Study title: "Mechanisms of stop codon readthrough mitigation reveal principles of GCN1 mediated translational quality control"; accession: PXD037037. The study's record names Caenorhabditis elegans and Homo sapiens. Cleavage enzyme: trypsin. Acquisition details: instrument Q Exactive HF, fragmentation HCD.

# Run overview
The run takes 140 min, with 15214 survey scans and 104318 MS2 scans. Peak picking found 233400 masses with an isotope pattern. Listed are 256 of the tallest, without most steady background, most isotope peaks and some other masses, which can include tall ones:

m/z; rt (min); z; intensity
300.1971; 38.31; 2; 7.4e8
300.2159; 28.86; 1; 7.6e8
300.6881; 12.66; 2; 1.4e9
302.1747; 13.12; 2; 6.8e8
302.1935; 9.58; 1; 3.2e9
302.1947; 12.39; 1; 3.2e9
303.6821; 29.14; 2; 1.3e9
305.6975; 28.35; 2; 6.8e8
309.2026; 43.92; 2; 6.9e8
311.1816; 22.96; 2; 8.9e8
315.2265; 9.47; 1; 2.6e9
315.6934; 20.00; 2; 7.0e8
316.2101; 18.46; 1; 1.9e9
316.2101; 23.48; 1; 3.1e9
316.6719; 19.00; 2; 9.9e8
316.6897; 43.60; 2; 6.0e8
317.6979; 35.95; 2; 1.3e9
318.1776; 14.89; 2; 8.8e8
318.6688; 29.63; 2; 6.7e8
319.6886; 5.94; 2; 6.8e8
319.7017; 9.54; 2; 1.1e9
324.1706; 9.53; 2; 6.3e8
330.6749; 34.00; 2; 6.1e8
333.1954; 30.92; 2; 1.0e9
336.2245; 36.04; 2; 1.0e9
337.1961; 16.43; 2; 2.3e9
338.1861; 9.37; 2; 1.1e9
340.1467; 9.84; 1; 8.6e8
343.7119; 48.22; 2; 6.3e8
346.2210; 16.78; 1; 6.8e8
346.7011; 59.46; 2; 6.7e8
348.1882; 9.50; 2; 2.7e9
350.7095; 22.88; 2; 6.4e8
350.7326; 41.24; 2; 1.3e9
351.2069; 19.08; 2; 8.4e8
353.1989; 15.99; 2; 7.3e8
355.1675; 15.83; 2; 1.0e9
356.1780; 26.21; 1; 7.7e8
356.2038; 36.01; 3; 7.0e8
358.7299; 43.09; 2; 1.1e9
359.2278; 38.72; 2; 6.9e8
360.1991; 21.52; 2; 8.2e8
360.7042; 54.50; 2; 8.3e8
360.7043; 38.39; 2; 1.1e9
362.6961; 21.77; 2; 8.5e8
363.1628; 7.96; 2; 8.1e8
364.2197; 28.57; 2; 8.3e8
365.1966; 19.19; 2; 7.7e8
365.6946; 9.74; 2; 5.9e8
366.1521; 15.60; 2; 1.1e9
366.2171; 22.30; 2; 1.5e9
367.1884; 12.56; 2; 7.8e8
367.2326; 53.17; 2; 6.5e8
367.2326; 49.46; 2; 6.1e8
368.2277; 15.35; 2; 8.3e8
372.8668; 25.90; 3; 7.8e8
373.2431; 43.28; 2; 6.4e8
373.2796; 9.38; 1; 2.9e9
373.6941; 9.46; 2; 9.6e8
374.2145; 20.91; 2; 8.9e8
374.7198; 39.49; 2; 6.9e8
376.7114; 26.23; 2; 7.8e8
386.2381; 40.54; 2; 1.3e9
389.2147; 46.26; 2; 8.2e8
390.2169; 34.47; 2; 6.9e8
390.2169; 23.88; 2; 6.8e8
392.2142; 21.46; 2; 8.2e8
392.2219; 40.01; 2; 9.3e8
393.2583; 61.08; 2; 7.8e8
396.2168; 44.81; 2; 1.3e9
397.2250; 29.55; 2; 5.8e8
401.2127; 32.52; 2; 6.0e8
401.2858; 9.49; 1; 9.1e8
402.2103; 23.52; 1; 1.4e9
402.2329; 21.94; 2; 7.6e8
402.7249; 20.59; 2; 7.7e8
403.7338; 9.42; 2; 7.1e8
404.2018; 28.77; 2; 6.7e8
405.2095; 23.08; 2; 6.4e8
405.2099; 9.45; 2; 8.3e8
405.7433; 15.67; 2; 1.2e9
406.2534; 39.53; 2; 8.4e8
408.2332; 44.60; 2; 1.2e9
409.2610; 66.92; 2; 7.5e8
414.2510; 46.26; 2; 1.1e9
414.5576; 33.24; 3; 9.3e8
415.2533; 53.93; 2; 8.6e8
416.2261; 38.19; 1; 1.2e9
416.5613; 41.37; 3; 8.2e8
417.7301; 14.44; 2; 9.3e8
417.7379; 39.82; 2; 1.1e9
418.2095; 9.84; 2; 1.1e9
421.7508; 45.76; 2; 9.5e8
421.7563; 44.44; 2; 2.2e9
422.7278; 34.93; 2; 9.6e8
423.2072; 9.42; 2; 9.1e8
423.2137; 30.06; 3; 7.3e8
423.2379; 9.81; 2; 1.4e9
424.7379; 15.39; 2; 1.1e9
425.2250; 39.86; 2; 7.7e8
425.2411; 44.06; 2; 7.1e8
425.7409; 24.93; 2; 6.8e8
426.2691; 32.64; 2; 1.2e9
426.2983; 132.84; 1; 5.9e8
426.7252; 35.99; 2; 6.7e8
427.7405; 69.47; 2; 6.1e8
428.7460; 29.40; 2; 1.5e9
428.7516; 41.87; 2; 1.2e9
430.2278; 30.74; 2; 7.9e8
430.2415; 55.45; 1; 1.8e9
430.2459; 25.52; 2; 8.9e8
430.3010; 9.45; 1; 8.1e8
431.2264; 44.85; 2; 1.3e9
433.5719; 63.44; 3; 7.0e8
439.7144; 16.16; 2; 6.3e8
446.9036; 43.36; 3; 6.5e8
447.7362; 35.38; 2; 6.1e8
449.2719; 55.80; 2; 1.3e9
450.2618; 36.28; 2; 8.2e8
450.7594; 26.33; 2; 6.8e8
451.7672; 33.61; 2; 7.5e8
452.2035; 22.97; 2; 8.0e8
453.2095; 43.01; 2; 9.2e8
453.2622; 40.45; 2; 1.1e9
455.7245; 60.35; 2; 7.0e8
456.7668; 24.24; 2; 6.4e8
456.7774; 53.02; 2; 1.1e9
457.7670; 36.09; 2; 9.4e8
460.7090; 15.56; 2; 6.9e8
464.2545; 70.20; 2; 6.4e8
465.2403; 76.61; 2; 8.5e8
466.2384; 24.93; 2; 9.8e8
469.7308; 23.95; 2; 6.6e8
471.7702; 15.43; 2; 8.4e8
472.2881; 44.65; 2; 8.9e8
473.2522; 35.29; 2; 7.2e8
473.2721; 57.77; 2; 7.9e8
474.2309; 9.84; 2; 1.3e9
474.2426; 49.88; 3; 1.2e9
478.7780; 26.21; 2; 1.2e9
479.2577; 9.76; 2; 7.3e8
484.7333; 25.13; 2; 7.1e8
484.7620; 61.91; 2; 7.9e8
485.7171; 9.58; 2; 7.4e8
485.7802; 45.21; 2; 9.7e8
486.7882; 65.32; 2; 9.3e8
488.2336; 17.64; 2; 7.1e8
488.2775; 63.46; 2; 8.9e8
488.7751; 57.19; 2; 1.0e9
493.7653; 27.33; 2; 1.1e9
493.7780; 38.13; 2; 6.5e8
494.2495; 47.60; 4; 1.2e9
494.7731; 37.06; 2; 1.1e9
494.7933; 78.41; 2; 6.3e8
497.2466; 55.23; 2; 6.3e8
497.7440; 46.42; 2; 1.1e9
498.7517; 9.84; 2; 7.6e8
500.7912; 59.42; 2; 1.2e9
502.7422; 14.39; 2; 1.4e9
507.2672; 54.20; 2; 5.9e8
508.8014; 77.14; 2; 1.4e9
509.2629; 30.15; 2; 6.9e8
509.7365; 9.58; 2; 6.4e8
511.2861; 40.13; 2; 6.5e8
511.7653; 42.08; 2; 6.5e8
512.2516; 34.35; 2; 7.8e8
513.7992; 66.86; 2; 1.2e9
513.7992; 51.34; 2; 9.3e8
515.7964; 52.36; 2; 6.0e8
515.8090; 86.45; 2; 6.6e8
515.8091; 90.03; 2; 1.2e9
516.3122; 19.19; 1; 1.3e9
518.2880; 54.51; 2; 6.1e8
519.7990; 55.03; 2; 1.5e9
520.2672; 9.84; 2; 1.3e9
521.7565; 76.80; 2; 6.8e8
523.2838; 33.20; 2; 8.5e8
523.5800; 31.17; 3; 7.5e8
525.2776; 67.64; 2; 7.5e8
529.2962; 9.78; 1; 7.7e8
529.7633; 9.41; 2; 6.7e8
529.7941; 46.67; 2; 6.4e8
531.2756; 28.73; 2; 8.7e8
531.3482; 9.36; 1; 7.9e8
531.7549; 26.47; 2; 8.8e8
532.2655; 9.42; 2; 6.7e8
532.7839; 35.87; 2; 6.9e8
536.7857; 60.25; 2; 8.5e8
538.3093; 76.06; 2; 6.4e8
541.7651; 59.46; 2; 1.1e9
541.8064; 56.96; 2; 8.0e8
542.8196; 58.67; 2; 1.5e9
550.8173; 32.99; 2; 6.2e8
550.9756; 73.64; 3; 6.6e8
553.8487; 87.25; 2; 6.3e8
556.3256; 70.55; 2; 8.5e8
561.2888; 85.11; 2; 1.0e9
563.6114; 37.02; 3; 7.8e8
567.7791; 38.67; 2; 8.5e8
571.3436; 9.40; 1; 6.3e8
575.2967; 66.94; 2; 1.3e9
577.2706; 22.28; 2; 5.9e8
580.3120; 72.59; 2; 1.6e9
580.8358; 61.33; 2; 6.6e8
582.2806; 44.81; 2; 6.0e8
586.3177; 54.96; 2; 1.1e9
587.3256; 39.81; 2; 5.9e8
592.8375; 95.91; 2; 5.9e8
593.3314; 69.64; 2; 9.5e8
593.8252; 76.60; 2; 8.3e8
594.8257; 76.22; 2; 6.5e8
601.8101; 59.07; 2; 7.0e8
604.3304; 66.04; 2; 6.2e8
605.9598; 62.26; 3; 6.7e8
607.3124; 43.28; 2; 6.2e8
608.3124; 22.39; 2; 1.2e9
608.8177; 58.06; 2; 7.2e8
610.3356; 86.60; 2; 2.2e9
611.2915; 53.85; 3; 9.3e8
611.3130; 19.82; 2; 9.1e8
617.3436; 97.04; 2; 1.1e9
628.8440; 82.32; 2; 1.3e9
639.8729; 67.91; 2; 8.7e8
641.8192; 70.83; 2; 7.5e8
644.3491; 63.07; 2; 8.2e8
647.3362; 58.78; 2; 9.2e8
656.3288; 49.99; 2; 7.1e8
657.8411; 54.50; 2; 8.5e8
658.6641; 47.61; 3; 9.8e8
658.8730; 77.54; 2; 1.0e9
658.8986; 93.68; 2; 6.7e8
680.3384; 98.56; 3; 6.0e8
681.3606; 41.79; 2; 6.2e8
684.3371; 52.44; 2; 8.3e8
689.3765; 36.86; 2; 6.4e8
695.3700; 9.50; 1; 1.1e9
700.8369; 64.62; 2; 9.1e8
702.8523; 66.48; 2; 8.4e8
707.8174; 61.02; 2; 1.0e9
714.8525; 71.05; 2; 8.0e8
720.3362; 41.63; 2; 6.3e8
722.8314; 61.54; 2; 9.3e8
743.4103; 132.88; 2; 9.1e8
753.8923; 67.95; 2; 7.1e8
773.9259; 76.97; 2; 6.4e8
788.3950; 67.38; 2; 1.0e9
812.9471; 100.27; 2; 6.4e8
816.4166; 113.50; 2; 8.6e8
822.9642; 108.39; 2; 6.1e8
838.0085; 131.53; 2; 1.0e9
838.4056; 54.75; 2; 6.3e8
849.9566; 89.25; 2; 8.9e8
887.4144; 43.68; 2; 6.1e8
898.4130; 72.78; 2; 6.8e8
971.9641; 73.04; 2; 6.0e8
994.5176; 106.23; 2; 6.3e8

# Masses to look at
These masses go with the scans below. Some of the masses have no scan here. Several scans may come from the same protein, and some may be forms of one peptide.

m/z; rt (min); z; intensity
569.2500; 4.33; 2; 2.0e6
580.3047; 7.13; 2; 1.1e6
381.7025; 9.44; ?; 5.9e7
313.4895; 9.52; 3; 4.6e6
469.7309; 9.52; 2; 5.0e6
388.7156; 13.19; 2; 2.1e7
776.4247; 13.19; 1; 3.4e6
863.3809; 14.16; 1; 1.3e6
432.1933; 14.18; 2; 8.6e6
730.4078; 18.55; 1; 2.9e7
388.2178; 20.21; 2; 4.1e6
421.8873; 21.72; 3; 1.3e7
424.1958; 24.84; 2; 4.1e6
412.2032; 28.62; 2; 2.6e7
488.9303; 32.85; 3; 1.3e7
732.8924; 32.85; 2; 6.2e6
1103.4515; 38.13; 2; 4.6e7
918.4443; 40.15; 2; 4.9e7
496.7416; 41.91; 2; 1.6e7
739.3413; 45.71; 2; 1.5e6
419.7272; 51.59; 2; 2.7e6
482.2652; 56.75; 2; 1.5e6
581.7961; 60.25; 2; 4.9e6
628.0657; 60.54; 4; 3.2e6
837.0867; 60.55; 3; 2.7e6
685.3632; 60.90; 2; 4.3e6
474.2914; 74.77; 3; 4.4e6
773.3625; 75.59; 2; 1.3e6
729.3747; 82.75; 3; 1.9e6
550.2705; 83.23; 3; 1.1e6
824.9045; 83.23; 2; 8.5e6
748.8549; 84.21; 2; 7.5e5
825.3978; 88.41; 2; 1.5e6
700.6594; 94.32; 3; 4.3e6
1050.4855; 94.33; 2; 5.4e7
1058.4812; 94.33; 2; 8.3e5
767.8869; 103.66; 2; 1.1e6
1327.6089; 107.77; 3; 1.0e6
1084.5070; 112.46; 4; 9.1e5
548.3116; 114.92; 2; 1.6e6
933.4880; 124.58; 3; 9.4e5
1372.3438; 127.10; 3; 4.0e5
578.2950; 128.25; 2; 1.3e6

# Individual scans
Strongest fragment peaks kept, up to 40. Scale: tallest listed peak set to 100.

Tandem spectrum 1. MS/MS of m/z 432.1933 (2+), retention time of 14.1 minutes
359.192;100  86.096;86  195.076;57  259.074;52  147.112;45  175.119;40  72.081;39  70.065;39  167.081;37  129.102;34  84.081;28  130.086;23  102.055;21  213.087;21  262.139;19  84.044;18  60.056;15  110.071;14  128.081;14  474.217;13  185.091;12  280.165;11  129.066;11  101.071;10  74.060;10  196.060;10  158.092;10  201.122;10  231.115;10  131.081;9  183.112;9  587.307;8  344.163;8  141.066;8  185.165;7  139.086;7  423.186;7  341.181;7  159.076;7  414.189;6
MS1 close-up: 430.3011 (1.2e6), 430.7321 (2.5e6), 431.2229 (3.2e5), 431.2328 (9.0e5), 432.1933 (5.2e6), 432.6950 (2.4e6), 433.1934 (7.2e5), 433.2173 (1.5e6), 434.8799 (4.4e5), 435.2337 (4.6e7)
Matched peaks: 70.065 -> immonium P, 84.044 -> immonium E-H2O, 84.081 -> immonium K-NH3, 86.096 -> immonium L/I, 102.055 -> a1, 129.102 -> y1-H2O, 130.086 -> y1-NH3, 147.112 -> y1, 213.087 -> b2-CH4SO, 259.074 -> b2-H2O, 262.139 -> y2, 341.181 -> y3-H2O, 359.192 -> y3, 423.186 -> parent-H2O^2, 474.217 -> y4, 587.307 -> y5
Top candidate: EM(+15.99)IDPDK - 99%

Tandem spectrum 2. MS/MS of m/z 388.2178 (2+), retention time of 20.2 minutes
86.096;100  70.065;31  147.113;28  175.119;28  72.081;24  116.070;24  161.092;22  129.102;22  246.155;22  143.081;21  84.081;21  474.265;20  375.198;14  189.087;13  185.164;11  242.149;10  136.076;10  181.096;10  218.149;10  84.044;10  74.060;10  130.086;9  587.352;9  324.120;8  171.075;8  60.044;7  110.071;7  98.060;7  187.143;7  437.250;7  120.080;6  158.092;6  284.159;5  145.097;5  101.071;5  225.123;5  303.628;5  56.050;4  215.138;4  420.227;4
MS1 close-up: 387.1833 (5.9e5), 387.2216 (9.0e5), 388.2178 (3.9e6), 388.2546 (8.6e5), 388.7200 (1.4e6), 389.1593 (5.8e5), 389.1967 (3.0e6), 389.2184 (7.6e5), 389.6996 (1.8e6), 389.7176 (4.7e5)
Matched peaks: 60.044 -> a1, 72.081 -> immonium V, 74.060 -> immonium T, 84.044 -> immonium E-H2O, 86.096 -> immonium L/I, 158.092 -> y1-NH3, 161.092 -> a2, 171.075 -> b2-H2O, 175.119 -> y1, 187.143 -> int(TL-CO), 189.087 -> b2, 215.138 -> int(TL), 246.155 -> y2, 284.159 -> b3-H2O, 375.198 -> y3, 474.265 -> y4, 587.352 -> y5
Top candidate: STLVEAR - 99%

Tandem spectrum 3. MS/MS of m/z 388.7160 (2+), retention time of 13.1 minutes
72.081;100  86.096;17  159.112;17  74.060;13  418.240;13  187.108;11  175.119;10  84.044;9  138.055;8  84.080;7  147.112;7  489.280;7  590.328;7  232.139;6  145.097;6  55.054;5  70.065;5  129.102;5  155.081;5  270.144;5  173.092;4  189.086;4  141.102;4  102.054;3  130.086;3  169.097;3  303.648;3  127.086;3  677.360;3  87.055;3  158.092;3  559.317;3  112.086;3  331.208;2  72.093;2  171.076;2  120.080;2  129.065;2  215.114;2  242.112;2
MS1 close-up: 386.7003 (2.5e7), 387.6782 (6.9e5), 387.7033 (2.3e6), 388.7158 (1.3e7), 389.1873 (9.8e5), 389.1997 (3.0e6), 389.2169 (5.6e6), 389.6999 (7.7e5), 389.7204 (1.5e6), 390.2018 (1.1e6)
Matched peaks: 72.081 -> immonium V, 74.060 -> immonium T, 112.086 -> immonium R-NH3, 145.097 -> int(TA-CO), 155.081 -> int(TA-H2O), 158.092 -> y1-NH3, 159.112 -> a2, 169.097 -> b2-H2O, 171.076 -> int(ST-H2O), 173.092 -> int(TA), 175.119 -> y1, 187.108 -> b2, 189.086 -> int(ST), 215.114 -> y2-NH3, 232.139 -> y2, 270.144 -> b3-H2O, 331.208 -> y3, 418.240 -> y4, 489.280 -> y5, 590.328 -> y6, 677.360 -> y7
Top candidate: VSTASVGR - 99%

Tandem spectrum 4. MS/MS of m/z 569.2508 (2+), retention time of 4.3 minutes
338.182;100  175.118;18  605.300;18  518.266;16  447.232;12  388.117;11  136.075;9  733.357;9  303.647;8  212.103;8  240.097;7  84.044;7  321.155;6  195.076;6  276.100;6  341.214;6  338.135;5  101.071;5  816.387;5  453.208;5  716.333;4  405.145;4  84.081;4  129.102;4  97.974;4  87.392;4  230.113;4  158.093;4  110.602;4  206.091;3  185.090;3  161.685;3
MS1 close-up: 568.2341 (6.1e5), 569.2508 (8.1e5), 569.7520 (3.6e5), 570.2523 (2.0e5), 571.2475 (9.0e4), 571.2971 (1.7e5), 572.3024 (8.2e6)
Matched peaks: 84.044 -> immonium E-H2O, 101.071 -> a1, 158.093 -> y1-NH3, 175.118 -> y1, 230.113 -> a2, 240.097 -> b2-H2O, 388.117 -> b3-NH3, 405.145 -> b3, 447.232 -> y4, 518.266 -> y5, 605.300 -> y6, 716.333 -> y7-NH3, 733.357 -> y7
Top candidate: QEM(+15.99)QSAGSQR - 99%

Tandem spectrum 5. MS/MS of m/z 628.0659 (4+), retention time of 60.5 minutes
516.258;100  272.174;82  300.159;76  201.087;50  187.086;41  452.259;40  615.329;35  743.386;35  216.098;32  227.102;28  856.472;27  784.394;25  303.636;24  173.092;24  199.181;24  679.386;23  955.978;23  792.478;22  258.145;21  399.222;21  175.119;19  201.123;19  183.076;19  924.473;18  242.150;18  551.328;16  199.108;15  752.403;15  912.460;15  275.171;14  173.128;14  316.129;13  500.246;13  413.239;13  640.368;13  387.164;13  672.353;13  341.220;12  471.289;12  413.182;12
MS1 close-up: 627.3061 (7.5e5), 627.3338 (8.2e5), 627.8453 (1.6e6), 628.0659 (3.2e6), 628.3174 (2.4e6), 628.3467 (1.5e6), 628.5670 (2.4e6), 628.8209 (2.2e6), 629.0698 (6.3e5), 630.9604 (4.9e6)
Matched peaks: 216.098 -> int(SGA), 258.145 -> y2-NH3, 272.174 -> a2, 275.171 -> y2, 500.246 -> b4, 672.353 -> y5, 743.386 -> b7, 752.403 -> y13-CH4SO^2, 784.394 -> y13^2, 912.460 -> y16^2, 924.473 -> b9-H2O, 955.978 -> y17^2
Top candidate: LWEAVSGAQPVGREEVEHM(+15.99)IQK - 90%
Likely co-fragmented peptide: VAEVLQVPPM(+15.99)R/2 at m/z 627.85, with 175.119 -> y1, 300.159 -> b3, 516.258 -> y4, 615.329 -> y5, 640.368 -> b6, 856.472 -> y7

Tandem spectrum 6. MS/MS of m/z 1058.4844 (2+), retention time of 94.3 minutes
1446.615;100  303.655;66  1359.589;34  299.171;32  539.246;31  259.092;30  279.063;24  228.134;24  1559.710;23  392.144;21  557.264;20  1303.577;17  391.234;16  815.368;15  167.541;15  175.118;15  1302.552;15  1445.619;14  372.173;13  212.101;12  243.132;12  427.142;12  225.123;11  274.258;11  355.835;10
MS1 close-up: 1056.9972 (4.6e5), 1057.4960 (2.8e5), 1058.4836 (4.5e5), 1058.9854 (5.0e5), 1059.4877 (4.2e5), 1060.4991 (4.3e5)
Matched peaks: nothing assigned
Top candidate: unknown

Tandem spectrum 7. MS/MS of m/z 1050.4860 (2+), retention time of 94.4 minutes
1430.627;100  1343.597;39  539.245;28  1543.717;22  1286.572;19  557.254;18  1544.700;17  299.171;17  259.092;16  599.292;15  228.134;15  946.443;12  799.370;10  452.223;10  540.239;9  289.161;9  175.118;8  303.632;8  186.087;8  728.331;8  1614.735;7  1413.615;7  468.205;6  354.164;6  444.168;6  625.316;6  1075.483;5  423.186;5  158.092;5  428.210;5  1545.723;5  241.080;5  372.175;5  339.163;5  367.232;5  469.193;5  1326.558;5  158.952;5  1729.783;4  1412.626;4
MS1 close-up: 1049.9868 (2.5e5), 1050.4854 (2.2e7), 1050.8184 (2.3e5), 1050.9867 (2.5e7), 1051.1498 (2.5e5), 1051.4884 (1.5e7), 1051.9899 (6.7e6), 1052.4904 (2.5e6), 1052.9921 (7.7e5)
Matched peaks: 158.092 -> y1-NH3, 175.118 -> y1, 186.087 -> int(NA), 228.134 -> int(LN), 241.080 -> b2-H2O, 259.092 -> b2, 289.161 -> y2, 299.171 -> int(LNA), 354.164 -> b3-H2O, 372.175 -> b3, 428.210 -> int(ELNA), 452.223 -> y3, 468.205 -> b4-H2O, 469.193 -> b4-NH3, 539.245 -> b5-H2O, 557.254 -> b5, 599.292 -> y4, 728.331 -> y5, 799.370 -> y6, 946.443 -> y7, 1075.483 -> y8, 1286.572 -> y10, 1326.558 -> y11-NH3, 1343.597 -> y11, 1412.626 -> y12-H2O, 1430.627 -> y12, 1543.717 -> y13, 1614.735 -> y14
Top candidate: EELNAISGPNEFAEFYNR - 99%

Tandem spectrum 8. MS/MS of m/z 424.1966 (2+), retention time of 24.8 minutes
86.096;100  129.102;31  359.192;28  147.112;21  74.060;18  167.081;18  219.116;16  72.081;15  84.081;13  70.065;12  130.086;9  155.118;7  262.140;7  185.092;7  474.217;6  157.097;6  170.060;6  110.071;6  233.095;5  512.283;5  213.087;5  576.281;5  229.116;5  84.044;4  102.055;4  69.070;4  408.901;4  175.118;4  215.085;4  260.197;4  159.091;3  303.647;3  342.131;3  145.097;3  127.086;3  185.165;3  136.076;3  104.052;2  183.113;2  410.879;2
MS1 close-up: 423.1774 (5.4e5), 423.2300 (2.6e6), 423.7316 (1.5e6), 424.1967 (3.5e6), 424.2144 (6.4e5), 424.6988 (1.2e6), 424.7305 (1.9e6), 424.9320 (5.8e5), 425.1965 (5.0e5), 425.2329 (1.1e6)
Against scan 1, the neutral mass is about 15.99 Da lighter. Shared peaks include scan 1's y1, y2, y3 and y4.
Matched peaks: 70.065 -> immonium P, 84.044 -> immonium E-H2O, 84.081 -> immonium K-NH3, 86.096 -> immonium L/I, 102.055 -> a1, 104.052 -> immonium M, 129.102 -> y1-H2O, 130.086 -> y1-NH3, 147.112 -> y1, 185.092 -> int(DP-CO), 213.087 -> int(DP), 229.116 -> int(ID), 233.095 -> a2, 262.140 -> y2, 359.192 -> y3, 474.217 -> y4
Top candidate: EMIDPDK - 90%; LMEDPDK - 5%
More than one peptide fits the precursor and some of the fragments.

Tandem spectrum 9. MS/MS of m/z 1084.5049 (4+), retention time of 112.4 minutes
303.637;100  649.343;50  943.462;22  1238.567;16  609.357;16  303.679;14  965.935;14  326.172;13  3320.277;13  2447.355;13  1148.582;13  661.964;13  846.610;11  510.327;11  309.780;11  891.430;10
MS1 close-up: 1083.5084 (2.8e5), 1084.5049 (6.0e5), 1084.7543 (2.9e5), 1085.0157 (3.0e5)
Matched peaks: 326.172 -> b3, 609.357 -> b6, 649.343 -> y6, 943.462 -> y17^2
Top candidate: LPDVLAPQYPWQSNDMSMNM(+15.99)LPPNHSSDFLLEPPGHNK picked at isotope +2 - 15%; LPDVLAPQYPWQSNDMSM(+15.99)NMLPPNHSSDFLLEPPGHNK picked at isotope +2 - 10%; LPDVLAPQYPWQSNDM(+15.99)SMNMLPPNHSSDFLLEPPGHNK picked at isotope +2 - 10%; LPDVLAPQYPWQSN(+0.98)DM(+15.99)SMNMLPPNHSSDFLLEPPGHNK picked at isotope +1 - 10%; something unlisted - 55%

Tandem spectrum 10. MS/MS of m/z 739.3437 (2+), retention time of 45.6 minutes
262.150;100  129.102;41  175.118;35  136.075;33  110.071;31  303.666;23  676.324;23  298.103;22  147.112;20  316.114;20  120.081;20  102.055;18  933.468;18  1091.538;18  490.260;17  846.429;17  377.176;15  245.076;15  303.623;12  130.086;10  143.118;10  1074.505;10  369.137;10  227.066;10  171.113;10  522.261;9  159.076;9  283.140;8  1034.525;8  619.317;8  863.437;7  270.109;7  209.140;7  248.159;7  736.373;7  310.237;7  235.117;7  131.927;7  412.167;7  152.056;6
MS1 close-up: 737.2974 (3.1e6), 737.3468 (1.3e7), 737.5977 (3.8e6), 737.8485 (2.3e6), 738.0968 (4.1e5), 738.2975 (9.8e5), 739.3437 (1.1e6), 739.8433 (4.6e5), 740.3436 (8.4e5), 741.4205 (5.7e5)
Matched peaks: 102.055 -> a1, 143.118 -> int(GL-CO), 159.076 -> int(GT), 171.113 -> int(GL), 175.118 -> y1, 227.066 -> b2-H2O, 245.076 -> b2, 262.150 -> y2, 298.103 -> b3-H2O, 316.114 -> b3, 369.137 -> b4-H2O, 377.176 -> y3, 490.260 -> y4, 676.324 -> y6, 846.429 -> y8, 933.468 -> y9, 1074.505 -> y11-NH3, 1091.538 -> y11
Top candidate: EDAAGTSGLGELN(+0.98)SR - 99%

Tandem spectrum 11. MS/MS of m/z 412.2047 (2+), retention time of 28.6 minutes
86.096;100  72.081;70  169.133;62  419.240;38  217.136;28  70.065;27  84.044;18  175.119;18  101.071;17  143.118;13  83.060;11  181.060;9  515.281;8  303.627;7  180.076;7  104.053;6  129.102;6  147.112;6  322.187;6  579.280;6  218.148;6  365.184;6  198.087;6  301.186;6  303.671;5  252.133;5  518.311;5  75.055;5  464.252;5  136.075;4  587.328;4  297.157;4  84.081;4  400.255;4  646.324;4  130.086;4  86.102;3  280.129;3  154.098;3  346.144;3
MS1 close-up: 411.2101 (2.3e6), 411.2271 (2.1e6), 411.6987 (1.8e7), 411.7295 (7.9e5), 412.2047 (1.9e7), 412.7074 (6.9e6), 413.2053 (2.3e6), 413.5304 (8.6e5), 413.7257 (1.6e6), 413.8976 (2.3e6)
Matched peaks: 72.081 -> immonium V, 84.081 -> immonium K-NH3, 86.096 -> immonium L/I, 104.053 -> immonium M, 129.102 -> y1-H2O, 130.086 -> y1-NH3, 147.112 -> y1, 217.136 -> a2, 218.148 -> y2, 301.186 -> y3-CH4SO, 346.144 -> int(MDV), 365.184 -> y3, 400.255 -> y4-CH4SO, 464.252 -> y4, 515.281 -> y5-CH4SO, 579.280 -> y5, 646.324 -> y6-CH4SO
Top candidate: LMDVM(+15.99)AK - 99%

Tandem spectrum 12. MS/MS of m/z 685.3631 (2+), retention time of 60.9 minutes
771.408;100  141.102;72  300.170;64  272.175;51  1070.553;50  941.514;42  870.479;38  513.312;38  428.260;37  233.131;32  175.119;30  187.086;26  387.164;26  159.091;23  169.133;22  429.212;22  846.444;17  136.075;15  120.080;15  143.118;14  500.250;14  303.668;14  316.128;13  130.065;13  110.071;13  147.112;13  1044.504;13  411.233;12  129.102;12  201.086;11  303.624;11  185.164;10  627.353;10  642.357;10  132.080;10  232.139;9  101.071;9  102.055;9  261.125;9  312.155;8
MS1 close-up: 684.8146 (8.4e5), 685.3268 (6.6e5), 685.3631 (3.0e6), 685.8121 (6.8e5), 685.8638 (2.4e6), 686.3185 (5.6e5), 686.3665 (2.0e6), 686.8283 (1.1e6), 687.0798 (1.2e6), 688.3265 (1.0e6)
Matched peaks: 101.071 -> immonium Q, 102.055 -> immonium E, 159.091 -> immonium W, 175.119 -> y1, 201.086 -> int(EA), 232.139 -> y2, 272.175 -> a2, 300.170 -> b2, 316.128 -> int(WE), 387.164 -> int(WEA), 411.233 -> y4-NH3, 428.260 -> y4, 429.212 -> b3, 500.250 -> b4, 627.353 -> y6, 771.408 -> y8, 870.479 -> y9, 941.514 -> y10, 1070.553 -> y11
Top candidate: LWEAVSGAQPVGR - 99%

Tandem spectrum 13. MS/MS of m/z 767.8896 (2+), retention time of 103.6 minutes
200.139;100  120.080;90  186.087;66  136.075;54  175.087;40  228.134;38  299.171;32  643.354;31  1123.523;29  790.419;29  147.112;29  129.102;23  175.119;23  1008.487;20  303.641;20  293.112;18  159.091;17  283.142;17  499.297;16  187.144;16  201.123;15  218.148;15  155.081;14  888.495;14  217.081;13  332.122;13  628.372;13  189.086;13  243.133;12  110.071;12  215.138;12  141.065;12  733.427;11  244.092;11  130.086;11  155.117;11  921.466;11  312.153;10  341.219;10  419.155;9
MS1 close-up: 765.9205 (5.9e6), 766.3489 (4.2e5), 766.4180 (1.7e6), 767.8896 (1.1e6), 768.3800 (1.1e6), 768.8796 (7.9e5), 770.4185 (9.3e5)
Matched peaks: 120.080 -> immonium F, 175.119 -> y1, 186.087 -> b2, 228.134 -> int(GGL), 299.171 -> b3, 341.219 -> int(NLL), 499.297 -> y5, 643.354 -> y7, 790.419 -> y8, 921.466 -> y9, 1008.487 -> y10, 1123.523 -> y11
Top candidate: ANLLDSMFGSPGGLR - 99%

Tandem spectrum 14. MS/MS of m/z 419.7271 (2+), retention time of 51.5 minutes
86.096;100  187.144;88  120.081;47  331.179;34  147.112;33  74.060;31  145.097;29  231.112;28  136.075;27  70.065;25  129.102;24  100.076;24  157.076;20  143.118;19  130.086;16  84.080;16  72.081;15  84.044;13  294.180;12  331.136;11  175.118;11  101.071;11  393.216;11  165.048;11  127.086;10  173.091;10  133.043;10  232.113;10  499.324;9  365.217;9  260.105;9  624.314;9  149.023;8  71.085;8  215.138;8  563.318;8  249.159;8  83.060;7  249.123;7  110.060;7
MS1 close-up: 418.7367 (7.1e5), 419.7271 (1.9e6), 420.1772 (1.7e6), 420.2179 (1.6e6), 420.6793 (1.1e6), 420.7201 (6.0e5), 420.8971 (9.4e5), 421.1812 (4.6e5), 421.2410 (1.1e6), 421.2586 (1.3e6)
Matched peaks: 72.081 -> immonium V, 74.060 -> a1, 84.080 -> immonium K-NH3, 86.096 -> immonium L/I, 120.081 -> immonium F, 129.102 -> y1-H2O, 130.086 -> y1-NH3, 133.043 -> immonium C(cam), 147.112 -> y1, 187.144 -> a2, 215.138 -> b2, 232.113 -> int(C(+57.02)V-CO), 260.105 -> int(C(+57.02)V), 294.180 -> y2, 365.217 -> y3, 624.314 -> y5
Top candidate: TLC(+57.02)VAFK - 98%

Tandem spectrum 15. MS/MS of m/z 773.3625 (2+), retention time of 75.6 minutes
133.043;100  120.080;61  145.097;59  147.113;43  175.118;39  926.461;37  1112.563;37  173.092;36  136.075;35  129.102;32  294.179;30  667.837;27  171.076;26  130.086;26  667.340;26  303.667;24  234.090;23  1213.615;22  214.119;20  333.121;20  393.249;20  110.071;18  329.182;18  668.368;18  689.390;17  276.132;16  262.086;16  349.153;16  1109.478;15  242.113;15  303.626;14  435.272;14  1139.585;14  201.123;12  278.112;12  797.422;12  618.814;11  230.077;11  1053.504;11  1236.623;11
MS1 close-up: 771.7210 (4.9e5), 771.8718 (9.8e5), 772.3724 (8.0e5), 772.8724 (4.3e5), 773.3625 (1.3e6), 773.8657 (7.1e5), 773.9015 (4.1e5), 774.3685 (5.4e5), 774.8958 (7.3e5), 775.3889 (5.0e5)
Matched peaks: 120.080 -> immonium F, 129.102 -> y1-H2O, 130.086 -> y1-NH3, 133.043 -> immonium C(cam), 145.097 -> a2, 147.113 -> y1, 173.092 -> b2, 234.090 -> int(C(+57.02)T-CO), 262.086 -> int(C(+57.02)T), 276.132 -> int(FQ), 294.179 -> y2, 333.121 -> b3, 393.249 -> y3, 668.368 -> y5, 797.422 -> y6, 926.461 -> y7, 1112.563 -> y9, 1213.615 -> y10
Top candidate: TAC(+57.02)TSVEEFQVFK - 99%

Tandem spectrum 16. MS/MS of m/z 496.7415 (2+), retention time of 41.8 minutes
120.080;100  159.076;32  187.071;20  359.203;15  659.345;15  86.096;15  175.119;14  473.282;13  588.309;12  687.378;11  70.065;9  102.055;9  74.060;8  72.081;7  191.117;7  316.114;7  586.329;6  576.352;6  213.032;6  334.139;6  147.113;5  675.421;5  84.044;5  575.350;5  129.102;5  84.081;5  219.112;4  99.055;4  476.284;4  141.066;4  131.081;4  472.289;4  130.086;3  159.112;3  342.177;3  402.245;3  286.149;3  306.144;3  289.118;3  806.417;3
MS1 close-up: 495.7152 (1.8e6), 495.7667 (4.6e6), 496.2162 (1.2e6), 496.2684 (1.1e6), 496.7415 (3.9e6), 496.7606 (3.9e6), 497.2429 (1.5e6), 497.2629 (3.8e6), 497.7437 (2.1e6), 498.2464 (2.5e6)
Matched peaks: 72.081 -> immonium V, 84.044 -> immonium Q-NH3, 120.080 -> immonium F, 159.076 -> a2, 175.119 -> y1, 187.071 -> b2, 191.117 -> int(AF-CO), 219.112 -> int(AF), 286.149 -> y2-NH3, 306.144 -> a3, 334.139 -> b3, 402.245 -> y3, 473.282 -> y4, 588.309 -> y5, 659.345 -> y6, 806.417 -> y7
Top candidate: DAFADAVQR - 99%
Likely co-fragmented peptide: TGFTNIPSR/2 at m/z 496.76, with 359.203 -> y3, 472.289 -> y4, 586.329 -> y5, 687.378 -> y6

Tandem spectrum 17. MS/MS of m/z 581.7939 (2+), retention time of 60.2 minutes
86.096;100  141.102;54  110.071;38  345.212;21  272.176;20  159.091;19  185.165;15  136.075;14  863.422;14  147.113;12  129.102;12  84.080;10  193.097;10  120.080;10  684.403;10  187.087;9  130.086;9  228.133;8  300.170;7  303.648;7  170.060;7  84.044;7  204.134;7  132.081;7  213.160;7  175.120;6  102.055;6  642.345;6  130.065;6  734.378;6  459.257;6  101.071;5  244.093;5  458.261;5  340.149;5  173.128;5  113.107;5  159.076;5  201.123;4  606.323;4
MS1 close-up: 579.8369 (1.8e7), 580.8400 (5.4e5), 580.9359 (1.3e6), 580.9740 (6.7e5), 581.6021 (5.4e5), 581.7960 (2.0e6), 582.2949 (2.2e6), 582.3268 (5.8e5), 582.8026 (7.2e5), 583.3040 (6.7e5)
Matched peaks: 84.044 -> immonium E-H2O, 84.080 -> immonium K-NH3, 86.096 -> immonium L/I, 101.071 -> immonium Q, 102.055 -> immonium E, 120.080 -> immonium F, 129.102 -> y1-H2O, 130.086 -> y1-NH3, 147.113 -> y1, 159.091 -> immonium W, 272.176 -> a2, 300.170 -> b2, 345.212 -> y3, 459.257 -> y4, 606.323 -> y5, 734.378 -> y6, 863.422 -> y7
Top candidate: IWEQFNPTK - 90%

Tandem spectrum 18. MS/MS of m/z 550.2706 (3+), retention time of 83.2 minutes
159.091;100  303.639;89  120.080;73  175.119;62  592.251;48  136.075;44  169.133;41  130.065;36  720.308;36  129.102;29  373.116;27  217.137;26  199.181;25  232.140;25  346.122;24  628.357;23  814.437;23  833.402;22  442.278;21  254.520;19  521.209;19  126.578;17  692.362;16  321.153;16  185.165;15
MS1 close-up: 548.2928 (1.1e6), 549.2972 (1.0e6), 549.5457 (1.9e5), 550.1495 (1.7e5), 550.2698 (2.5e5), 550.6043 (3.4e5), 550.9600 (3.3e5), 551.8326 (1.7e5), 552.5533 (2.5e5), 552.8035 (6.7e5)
Matched peaks: 175.119 -> y1, 199.181 -> a2, 232.140 -> y2, 346.122 -> int(TDE), 521.209 -> y4, 592.251 -> y5, 720.308 -> y6, 833.402 -> y7
Top candidate: ILTDEMLLQAC(+57.02)EGR - 90%

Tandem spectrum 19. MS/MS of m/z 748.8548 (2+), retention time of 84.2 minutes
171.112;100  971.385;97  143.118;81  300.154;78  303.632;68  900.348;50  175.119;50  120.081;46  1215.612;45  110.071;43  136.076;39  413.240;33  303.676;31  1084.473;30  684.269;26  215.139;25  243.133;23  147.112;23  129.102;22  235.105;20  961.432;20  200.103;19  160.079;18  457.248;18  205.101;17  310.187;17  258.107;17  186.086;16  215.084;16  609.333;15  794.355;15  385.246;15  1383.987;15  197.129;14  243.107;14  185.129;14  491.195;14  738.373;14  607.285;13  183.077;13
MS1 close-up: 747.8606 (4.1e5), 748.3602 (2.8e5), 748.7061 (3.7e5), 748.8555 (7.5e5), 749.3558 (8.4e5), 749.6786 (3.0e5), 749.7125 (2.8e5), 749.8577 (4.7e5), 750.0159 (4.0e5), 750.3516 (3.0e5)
Matched peaks: 120.081 -> immonium F, 143.118 -> a2, 171.112 -> b2, 175.119 -> y1, 185.129 -> int(IA), 215.139 -> int(LE-CO), 243.133 -> int(LE), 300.154 -> b3, 385.246 -> a4, 413.240 -> b4, 684.269 -> y5, 900.348 -> y7, 971.385 -> y8, 1084.473 -> y9
Top candidate: GLELIASEN(+0.98)FC(+57.02)SR - 95%

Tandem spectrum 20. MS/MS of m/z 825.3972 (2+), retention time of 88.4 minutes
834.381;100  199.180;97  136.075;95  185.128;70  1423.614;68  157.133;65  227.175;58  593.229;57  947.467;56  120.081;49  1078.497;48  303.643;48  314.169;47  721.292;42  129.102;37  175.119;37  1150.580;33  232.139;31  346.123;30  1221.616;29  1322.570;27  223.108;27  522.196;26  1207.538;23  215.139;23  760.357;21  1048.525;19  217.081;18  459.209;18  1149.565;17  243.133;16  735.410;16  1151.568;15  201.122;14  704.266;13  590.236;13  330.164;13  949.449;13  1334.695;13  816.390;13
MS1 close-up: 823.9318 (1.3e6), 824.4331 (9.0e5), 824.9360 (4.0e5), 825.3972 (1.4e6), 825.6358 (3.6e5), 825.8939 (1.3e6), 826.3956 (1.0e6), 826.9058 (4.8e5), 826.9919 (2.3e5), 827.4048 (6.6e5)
Matched peaks: nothing assigned
Top candidate: unassigned

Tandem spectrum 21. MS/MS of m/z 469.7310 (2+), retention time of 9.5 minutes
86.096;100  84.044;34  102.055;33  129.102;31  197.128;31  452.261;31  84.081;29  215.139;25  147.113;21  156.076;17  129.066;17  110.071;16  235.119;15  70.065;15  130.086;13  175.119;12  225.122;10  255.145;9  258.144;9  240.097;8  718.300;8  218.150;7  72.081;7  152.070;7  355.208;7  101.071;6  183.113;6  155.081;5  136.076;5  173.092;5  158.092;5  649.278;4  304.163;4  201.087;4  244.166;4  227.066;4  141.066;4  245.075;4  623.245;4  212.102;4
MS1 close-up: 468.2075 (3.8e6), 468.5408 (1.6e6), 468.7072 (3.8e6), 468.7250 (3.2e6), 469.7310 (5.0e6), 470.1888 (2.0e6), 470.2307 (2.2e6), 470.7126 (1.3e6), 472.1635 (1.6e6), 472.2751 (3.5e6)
Matched peaks: 70.065 -> immonium P, 84.044 -> immonium E-H2O, 84.081 -> immonium K-NH3, 86.096 -> immonium L/I, 102.055 -> a1, 110.071 -> immonium H, 129.102 -> y1-H2O, 130.086 -> y1-NH3, 147.113 -> y1, 215.139 -> a2, 218.150 -> y2, 225.122 -> b2-H2O, 227.066 -> int(ED-H2O), 235.119 -> int(PH), 245.075 -> int(ED), 355.208 -> y3, 452.261 -> y4
Top candidate: ELEDPHAK - 99%

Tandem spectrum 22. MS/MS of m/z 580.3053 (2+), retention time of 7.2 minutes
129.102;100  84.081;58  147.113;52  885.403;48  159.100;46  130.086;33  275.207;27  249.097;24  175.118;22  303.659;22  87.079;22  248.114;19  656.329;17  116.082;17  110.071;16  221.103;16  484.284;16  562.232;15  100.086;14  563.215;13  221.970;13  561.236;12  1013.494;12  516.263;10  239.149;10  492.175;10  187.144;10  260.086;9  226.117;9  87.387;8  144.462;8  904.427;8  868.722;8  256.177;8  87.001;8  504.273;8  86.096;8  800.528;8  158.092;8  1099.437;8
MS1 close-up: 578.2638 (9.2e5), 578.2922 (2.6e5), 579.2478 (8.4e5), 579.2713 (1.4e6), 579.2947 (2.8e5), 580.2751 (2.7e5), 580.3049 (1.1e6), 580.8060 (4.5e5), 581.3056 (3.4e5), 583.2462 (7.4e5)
Matched peaks: 84.081 -> immonium K-NH3, 129.102 -> y1-H2O, 130.086 -> y1-NH3, 147.113 -> y1, 239.149 -> b2-NH3, 256.177 -> b2, 275.207 -> y2, 484.284 -> b4, 504.273 -> y4, 656.329 -> b6, 885.403 -> b8, 904.427 -> y8, 1013.494 -> b9
Top candidate: VRVEGDNDKK - 99%

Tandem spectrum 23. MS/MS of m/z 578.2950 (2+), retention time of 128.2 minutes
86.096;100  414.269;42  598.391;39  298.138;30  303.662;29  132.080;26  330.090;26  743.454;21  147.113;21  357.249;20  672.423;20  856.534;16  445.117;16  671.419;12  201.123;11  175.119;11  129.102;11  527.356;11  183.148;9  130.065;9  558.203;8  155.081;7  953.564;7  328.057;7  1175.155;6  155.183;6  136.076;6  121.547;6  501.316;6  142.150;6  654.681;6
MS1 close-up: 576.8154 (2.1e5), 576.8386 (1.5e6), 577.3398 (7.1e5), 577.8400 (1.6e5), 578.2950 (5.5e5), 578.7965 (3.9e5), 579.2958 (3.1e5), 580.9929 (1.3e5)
Matched peaks: 86.096 -> immonium L/I, 129.102 -> y1-H2O, 147.113 -> y1, 155.081 -> int(GP), 330.090 -> b2, 357.249 -> y3, 414.269 -> y4, 445.117 -> b3, 527.356 -> y5, 558.203 -> b4, 598.391 -> y6
Top candidate: C(+39.99)WDIALGPLK - 75%; something unlisted - 25%

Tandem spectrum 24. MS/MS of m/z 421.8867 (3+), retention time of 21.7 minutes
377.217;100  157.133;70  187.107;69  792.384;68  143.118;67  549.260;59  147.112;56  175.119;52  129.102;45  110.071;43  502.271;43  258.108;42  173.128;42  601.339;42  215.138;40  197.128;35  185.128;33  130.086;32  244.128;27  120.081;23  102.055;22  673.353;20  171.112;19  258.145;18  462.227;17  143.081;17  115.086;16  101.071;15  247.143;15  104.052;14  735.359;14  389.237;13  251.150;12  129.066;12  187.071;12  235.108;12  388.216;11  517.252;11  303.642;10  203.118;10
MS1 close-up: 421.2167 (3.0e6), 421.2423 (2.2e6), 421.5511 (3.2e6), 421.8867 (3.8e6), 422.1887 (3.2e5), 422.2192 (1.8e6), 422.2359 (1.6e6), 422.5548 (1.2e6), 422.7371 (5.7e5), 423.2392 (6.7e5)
Matched peaks: 101.071 -> immonium Q, 102.055 -> immonium E, 104.052 -> immonium M, 110.071 -> immonium H, 129.102 -> y1-H2O, 130.086 -> y1-NH3, 147.112 -> y1, 251.150 -> b2, 258.145 -> y2-H2O, 389.237 -> y3, 517.252 -> b4
Top candidate: IHHEMQVLEK - 99%

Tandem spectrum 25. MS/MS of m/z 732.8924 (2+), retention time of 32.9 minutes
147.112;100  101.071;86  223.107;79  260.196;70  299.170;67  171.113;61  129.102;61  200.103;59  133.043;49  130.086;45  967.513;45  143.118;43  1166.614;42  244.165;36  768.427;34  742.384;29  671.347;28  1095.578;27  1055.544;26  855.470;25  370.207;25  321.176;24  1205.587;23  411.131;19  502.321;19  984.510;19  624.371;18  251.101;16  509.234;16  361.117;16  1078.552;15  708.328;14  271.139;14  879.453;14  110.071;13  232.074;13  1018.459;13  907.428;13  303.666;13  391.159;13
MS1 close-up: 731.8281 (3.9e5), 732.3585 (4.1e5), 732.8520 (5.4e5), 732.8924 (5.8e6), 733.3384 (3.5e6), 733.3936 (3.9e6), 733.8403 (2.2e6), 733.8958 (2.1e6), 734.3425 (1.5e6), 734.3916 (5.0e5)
Matched peaks: 101.071 -> immonium Q, 110.071 -> immonium H, 129.102 -> y1-H2O, 130.086 -> y1-NH3, 143.118 -> a2, 147.112 -> y1, 171.113 -> b2, 200.103 -> int(AQ), 260.196 -> y2, 271.139 -> int(AQA), 299.170 -> b3, 370.207 -> b4, 502.321 -> y4, 509.234 -> int(HELE), 768.427 -> y6, 879.453 -> y7-NH3, 967.513 -> y8, 1078.552 -> y9-NH3, 1095.578 -> y9, 1166.614 -> y10, 1205.587 -> b11
Top candidate: VAQAQAQHELEIK - 99%
Likely co-fragmented peptide: SYC(+57.02)AEIAHNVSSK/2 at m/z 733.34, with 251.101 -> b2, 321.176 -> y3, 411.131 -> b3, 671.347 -> y6, 742.384 -> y7, 855.470 -> y8, 984.510 -> y9, 1055.544 -> y10

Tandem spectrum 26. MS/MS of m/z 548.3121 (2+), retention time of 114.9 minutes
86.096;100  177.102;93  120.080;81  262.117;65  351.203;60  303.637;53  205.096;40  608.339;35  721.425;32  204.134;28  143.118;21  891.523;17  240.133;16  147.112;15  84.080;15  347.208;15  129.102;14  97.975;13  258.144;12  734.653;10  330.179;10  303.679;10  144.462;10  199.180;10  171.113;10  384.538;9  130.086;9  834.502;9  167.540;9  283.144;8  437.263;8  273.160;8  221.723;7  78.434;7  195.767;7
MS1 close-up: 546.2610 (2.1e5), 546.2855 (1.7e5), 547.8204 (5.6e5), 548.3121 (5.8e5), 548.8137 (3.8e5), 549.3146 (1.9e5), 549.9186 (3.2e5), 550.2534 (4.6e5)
Matched peaks: 84.080 -> immonium K-NH3, 86.096 -> immonium L/I, 120.080 -> immonium F, 129.102 -> y1-H2O, 130.086 -> y1-NH3, 143.118 -> int(GL-CO), 147.112 -> y1, 171.113 -> int(GL), 177.102 -> a2, 204.134 -> y2, 205.096 -> b2, 240.133 -> int(LGS-H2O), 258.144 -> int(LGS), 262.117 -> b3, 351.203 -> y3, 437.263 -> y9-H2O^2, 608.339 -> y6, 721.425 -> y7, 834.502 -> y8, 891.523 -> y9
Top candidate: GFGLLGSIFGK - 99%

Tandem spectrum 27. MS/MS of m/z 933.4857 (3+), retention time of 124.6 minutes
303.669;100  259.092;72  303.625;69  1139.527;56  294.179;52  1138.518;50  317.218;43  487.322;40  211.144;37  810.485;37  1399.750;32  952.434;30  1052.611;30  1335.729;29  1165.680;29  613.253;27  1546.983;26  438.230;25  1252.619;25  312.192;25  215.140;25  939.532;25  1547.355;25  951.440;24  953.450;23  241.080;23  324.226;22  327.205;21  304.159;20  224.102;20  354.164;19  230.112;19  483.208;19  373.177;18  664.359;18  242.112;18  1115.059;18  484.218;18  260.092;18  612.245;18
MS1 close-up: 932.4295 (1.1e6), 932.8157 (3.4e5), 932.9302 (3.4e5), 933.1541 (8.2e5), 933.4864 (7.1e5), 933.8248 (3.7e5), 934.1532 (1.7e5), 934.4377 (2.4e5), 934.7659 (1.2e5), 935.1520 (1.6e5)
Matched peaks: 224.102 -> b3-H2O, 242.112 -> b3, 294.179 -> int(PIT-H2O), 312.192 -> int(PIT), 317.218 -> y3, 327.205 -> int(VGIG), 438.230 -> b5-H2O, 487.322 -> y5, 810.485 -> y8, 939.532 -> y9, 1052.611 -> y10, 1165.680 -> y11, 1399.750 -> y13
Top candidate: GSPITLSIGDGANDVSM(+15.99)ILESHVGIGIK picked at isotope +2 - 65%; GSPITLSIGDGAN(+0.98)DVSM(+15.99)ILESHVGIGIK picked at isotope +1 - 25%
The extra dalton could be deamidation or an isotope peak.

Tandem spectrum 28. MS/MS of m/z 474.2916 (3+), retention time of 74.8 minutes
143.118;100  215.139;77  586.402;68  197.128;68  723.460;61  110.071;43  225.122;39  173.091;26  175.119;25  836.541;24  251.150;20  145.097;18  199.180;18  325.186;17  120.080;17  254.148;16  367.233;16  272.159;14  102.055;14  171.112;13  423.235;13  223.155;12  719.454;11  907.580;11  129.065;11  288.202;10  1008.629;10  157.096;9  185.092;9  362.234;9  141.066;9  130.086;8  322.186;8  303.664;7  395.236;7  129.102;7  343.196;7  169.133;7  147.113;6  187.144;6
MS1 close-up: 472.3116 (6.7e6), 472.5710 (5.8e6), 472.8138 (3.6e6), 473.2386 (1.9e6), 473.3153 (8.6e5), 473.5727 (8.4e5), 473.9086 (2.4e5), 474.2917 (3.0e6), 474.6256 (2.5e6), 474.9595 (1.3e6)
Matched peaks: 102.055 -> a1, 110.071 -> immonium H, 143.118 -> int(LG-CO), 145.097 -> int(TA-CO), 171.112 -> int(LG), 173.091 -> int(TA), 175.119 -> y1, 215.139 -> a2, 223.155 -> int(LH-CO), 225.122 -> b2-H2O, 251.150 -> int(LH), 272.159 -> a3, 288.202 -> y2, 322.186 -> int(ALH), 343.196 -> int(GITA), 362.234 -> y5^2, 423.235 -> int(TALH), 586.402 -> y4, 723.460 -> y5, 836.541 -> y6, 907.580 -> y7, 1008.629 -> y8
Top candidate: ELGITALHIK(+57.02)LR - 75%; something unlisted - 25%

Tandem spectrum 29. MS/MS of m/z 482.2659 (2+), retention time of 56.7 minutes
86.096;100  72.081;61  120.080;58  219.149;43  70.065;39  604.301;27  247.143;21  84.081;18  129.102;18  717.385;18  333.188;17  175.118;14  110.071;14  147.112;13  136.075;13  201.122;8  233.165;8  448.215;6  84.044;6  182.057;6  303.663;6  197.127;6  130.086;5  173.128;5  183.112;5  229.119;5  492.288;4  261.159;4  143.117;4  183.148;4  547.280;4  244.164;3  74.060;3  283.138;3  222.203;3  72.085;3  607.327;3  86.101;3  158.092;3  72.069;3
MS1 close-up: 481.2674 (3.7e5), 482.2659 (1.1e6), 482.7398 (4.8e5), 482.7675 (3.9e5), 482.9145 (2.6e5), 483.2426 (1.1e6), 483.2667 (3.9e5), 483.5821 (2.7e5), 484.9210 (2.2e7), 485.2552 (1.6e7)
Matched peaks: 72.081 -> immonium V, 74.060 -> immonium T, 86.096 -> immonium L/I, 120.080 -> immonium F, 158.092 -> y1-NH3, 175.118 -> y1, 219.149 -> a2, 233.165 -> int(FL-CO), 247.143 -> b2, 261.159 -> int(FL), 333.188 -> y3, 448.215 -> y4, 547.280 -> y5, 604.301 -> y6, 717.385 -> y7
Top candidate: VFLGVDTGR - 99%

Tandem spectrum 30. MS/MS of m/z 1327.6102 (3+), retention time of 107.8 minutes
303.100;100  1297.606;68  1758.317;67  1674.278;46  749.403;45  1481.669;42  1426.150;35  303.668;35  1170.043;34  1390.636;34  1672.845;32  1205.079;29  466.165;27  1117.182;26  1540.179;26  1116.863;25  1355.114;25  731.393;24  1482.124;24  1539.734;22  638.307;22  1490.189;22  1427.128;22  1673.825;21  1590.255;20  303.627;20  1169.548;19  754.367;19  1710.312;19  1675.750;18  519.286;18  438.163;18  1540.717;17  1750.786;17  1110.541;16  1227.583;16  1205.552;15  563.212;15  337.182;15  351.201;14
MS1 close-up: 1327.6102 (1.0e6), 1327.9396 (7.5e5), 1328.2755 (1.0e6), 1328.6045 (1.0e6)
Matched peaks: 303.100 -> b2, 438.163 -> a3, 466.165 -> b3, 563.212 -> b4, 638.307 -> y11^2, 731.393 -> y6-H2O, 749.403 -> y6, 1169.548 -> y21^2, 1170.043 -> y21^2 M+1, 1205.079 -> y22^2, 1297.606 -> y25^2, 1355.114 -> y26^2, 1390.636 -> y27^2, 1426.150 -> y28^2, 1481.669 -> y29-NH3^2, 1490.189 -> y29^2, 1539.734 -> y30^2, 1590.255 -> y31^2, 1674.278 -> y33^2, 1758.317 -> y35^2
Top candidate: (+42.01)-MEYPAPATVQAADGGAAGPYSSSELLEGQEPDGVRFDR - 90%

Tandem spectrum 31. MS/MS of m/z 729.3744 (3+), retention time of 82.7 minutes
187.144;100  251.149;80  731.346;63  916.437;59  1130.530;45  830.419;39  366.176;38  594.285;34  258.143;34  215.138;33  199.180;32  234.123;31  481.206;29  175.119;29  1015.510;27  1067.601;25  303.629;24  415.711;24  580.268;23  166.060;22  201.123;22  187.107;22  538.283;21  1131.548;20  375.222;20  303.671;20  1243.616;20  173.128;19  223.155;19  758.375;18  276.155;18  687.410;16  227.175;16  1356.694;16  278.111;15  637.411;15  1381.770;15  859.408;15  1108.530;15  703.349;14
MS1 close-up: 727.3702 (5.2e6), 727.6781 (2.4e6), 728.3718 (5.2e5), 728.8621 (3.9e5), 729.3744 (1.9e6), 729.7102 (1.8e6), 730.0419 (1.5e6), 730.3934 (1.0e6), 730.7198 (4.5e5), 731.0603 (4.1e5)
Matched peaks: 199.180 -> int(LI-CO), 223.155 -> a2, 227.175 -> int(LI), 251.149 -> b2, 258.143 -> y2-H2O, 276.155 -> y2, 366.176 -> b3, 375.222 -> y3, 415.711 -> b7^2, 481.206 -> int(HDVE), 538.283 -> y4, 594.285 -> b5, 703.349 -> a6, 731.346 -> b6, 758.375 -> y6, 830.419 -> b7, 859.408 -> y7, 916.437 -> y8, 1015.510 -> y9, 1130.530 -> y10, 1243.616 -> y11, 1356.694 -> y12
Top candidate: LHDVEHVLIDVGTGYYVEK - 99%

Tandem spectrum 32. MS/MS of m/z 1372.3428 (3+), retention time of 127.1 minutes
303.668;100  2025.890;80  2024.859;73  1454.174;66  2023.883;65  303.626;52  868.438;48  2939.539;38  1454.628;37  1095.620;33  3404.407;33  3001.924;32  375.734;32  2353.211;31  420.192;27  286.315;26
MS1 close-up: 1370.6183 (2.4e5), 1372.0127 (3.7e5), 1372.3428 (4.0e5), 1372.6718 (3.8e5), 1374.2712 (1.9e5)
Matched peaks: nothing assigned
Top candidate: no reliable match

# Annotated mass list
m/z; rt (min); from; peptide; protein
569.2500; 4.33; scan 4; QEM(+15.99)QSAGSQR; HNRNPA3
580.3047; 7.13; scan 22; VRVEGDNDKK; FXR2
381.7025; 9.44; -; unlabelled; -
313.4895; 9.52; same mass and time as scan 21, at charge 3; ELEDPHAK; DHX16
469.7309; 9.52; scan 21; ELEDPHAK; DHX16
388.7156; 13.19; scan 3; VSTASVGR; RRS1
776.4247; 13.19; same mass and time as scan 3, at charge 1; VSTASVGR; RRS1
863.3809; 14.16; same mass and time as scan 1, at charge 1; EM(+15.99)IDPDK; ZNF346
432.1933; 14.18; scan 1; EM(+15.99)IDPDK; ZNF346
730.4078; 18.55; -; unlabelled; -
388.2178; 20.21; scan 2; STLVEAR; STBD1 (or a close relative)
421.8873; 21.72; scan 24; IHHEMQVLEK; MED4
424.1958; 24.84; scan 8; EMIDPDK; ZNF346
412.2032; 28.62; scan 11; LMDVM(+15.99)AK; SF3A3
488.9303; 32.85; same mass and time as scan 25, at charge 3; VAQAQAQHELEIK; CEP131
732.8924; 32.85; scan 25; VAQAQAQHELEIK; CEP131
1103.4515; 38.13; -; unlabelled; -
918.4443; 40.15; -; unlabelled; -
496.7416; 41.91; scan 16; DAFADAVQR; KHSRP
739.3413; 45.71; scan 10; EDAAGTSGLGELN(+0.98)SR; GPATCH4
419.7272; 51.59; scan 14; TLC(+57.02)VAFK; ATP11C
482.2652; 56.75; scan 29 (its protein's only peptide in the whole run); VFLGVDTGR; ZDHHC16 (rests on one peptide)
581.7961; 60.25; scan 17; IWEQFNPTK; PLD6
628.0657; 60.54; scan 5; LWEAVSGAQPVGREEVEHM(+15.99)IQK; ZNF346
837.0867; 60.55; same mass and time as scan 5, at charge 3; LWEAVSGAQPVGREEVEHM(+15.99)IQK; ZNF346
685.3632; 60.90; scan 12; LWEAVSGAQPVGR; ZNF346
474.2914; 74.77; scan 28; ELGITALHIK(+57.02)LR (uncertain); RPS14, if the peptide is right
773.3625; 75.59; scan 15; TAC(+57.02)TSVEEFQVFK; MTERF4
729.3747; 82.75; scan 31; LHDVEHVLIDVGTGYYVEK; PFDN5
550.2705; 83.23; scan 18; ILTDEMLLQAC(+57.02)EGR; GPATCH4
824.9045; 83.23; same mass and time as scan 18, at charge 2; ILTDEMLLQAC(+57.02)EGR; GPATCH4
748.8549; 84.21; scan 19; GLELIASEN(+0.98)FC(+57.02)SR; SHMT2
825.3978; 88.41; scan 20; unlabelled; -
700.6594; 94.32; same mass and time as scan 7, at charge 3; EELNAISGPNEFAEFYNR; SF3A3
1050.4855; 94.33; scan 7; EELNAISGPNEFAEFYNR; SF3A3
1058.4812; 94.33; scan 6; unlabelled; -
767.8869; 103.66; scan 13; ANLLDSMFGSPGGLR; PATZ1
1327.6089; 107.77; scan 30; (+42.01)-MEYPAPATVQAADGGAAGPYSSSELLEGQEPDGVRFDR; ZNF346
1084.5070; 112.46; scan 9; LPDVLAPQYPWQSNDMSMNM(+15.99)LPPNHSSDFLLEPPGHNK picked at isotope +2 (only a guess); MED4, if the peptide is right
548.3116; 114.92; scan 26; GFGLLGSIFGK; VKORC1L1
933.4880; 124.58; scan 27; GSPITLSIGDGANDVSM(+15.99)ILESHVGIGIK picked at isotope +2 (uncertain); ATP11C
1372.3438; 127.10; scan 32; unlabelled; -
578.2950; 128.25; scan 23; C(+39.99)WDIALGPLK (uncertain); EMC4, if the peptide is right

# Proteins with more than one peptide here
- Scans 1, 5, 8, 12 and 30: 4 peptides of Zinc finger protein 346 (ZNF346, Q9UL40, Homo sapiens). These scans cover residues 1-38, 44-65 and 179-185 of its 294 residues.
- Scans 7 and 11: 2 peptides of Splicing factor 3A subunit 3 (SF3A3, Q12874, Homo sapiens). These scans cover residues 18-24 and 70-87 of its 501 residues.
- Scans 10 and 18: 2 peptides of G patch domain-containing protein 4 (GPATCH4, Q5T3I0, Homo sapiens). These scans cover residues 142-155 and 266-280 of its 446 residues.
- Scans 14 and 27: 2 peptides of Phospholipid-transporting ATPase IG (ATP11C, Q8NB49, Homo sapiens). These scans cover residues 598-604 and 810-837 of its 1132 residues.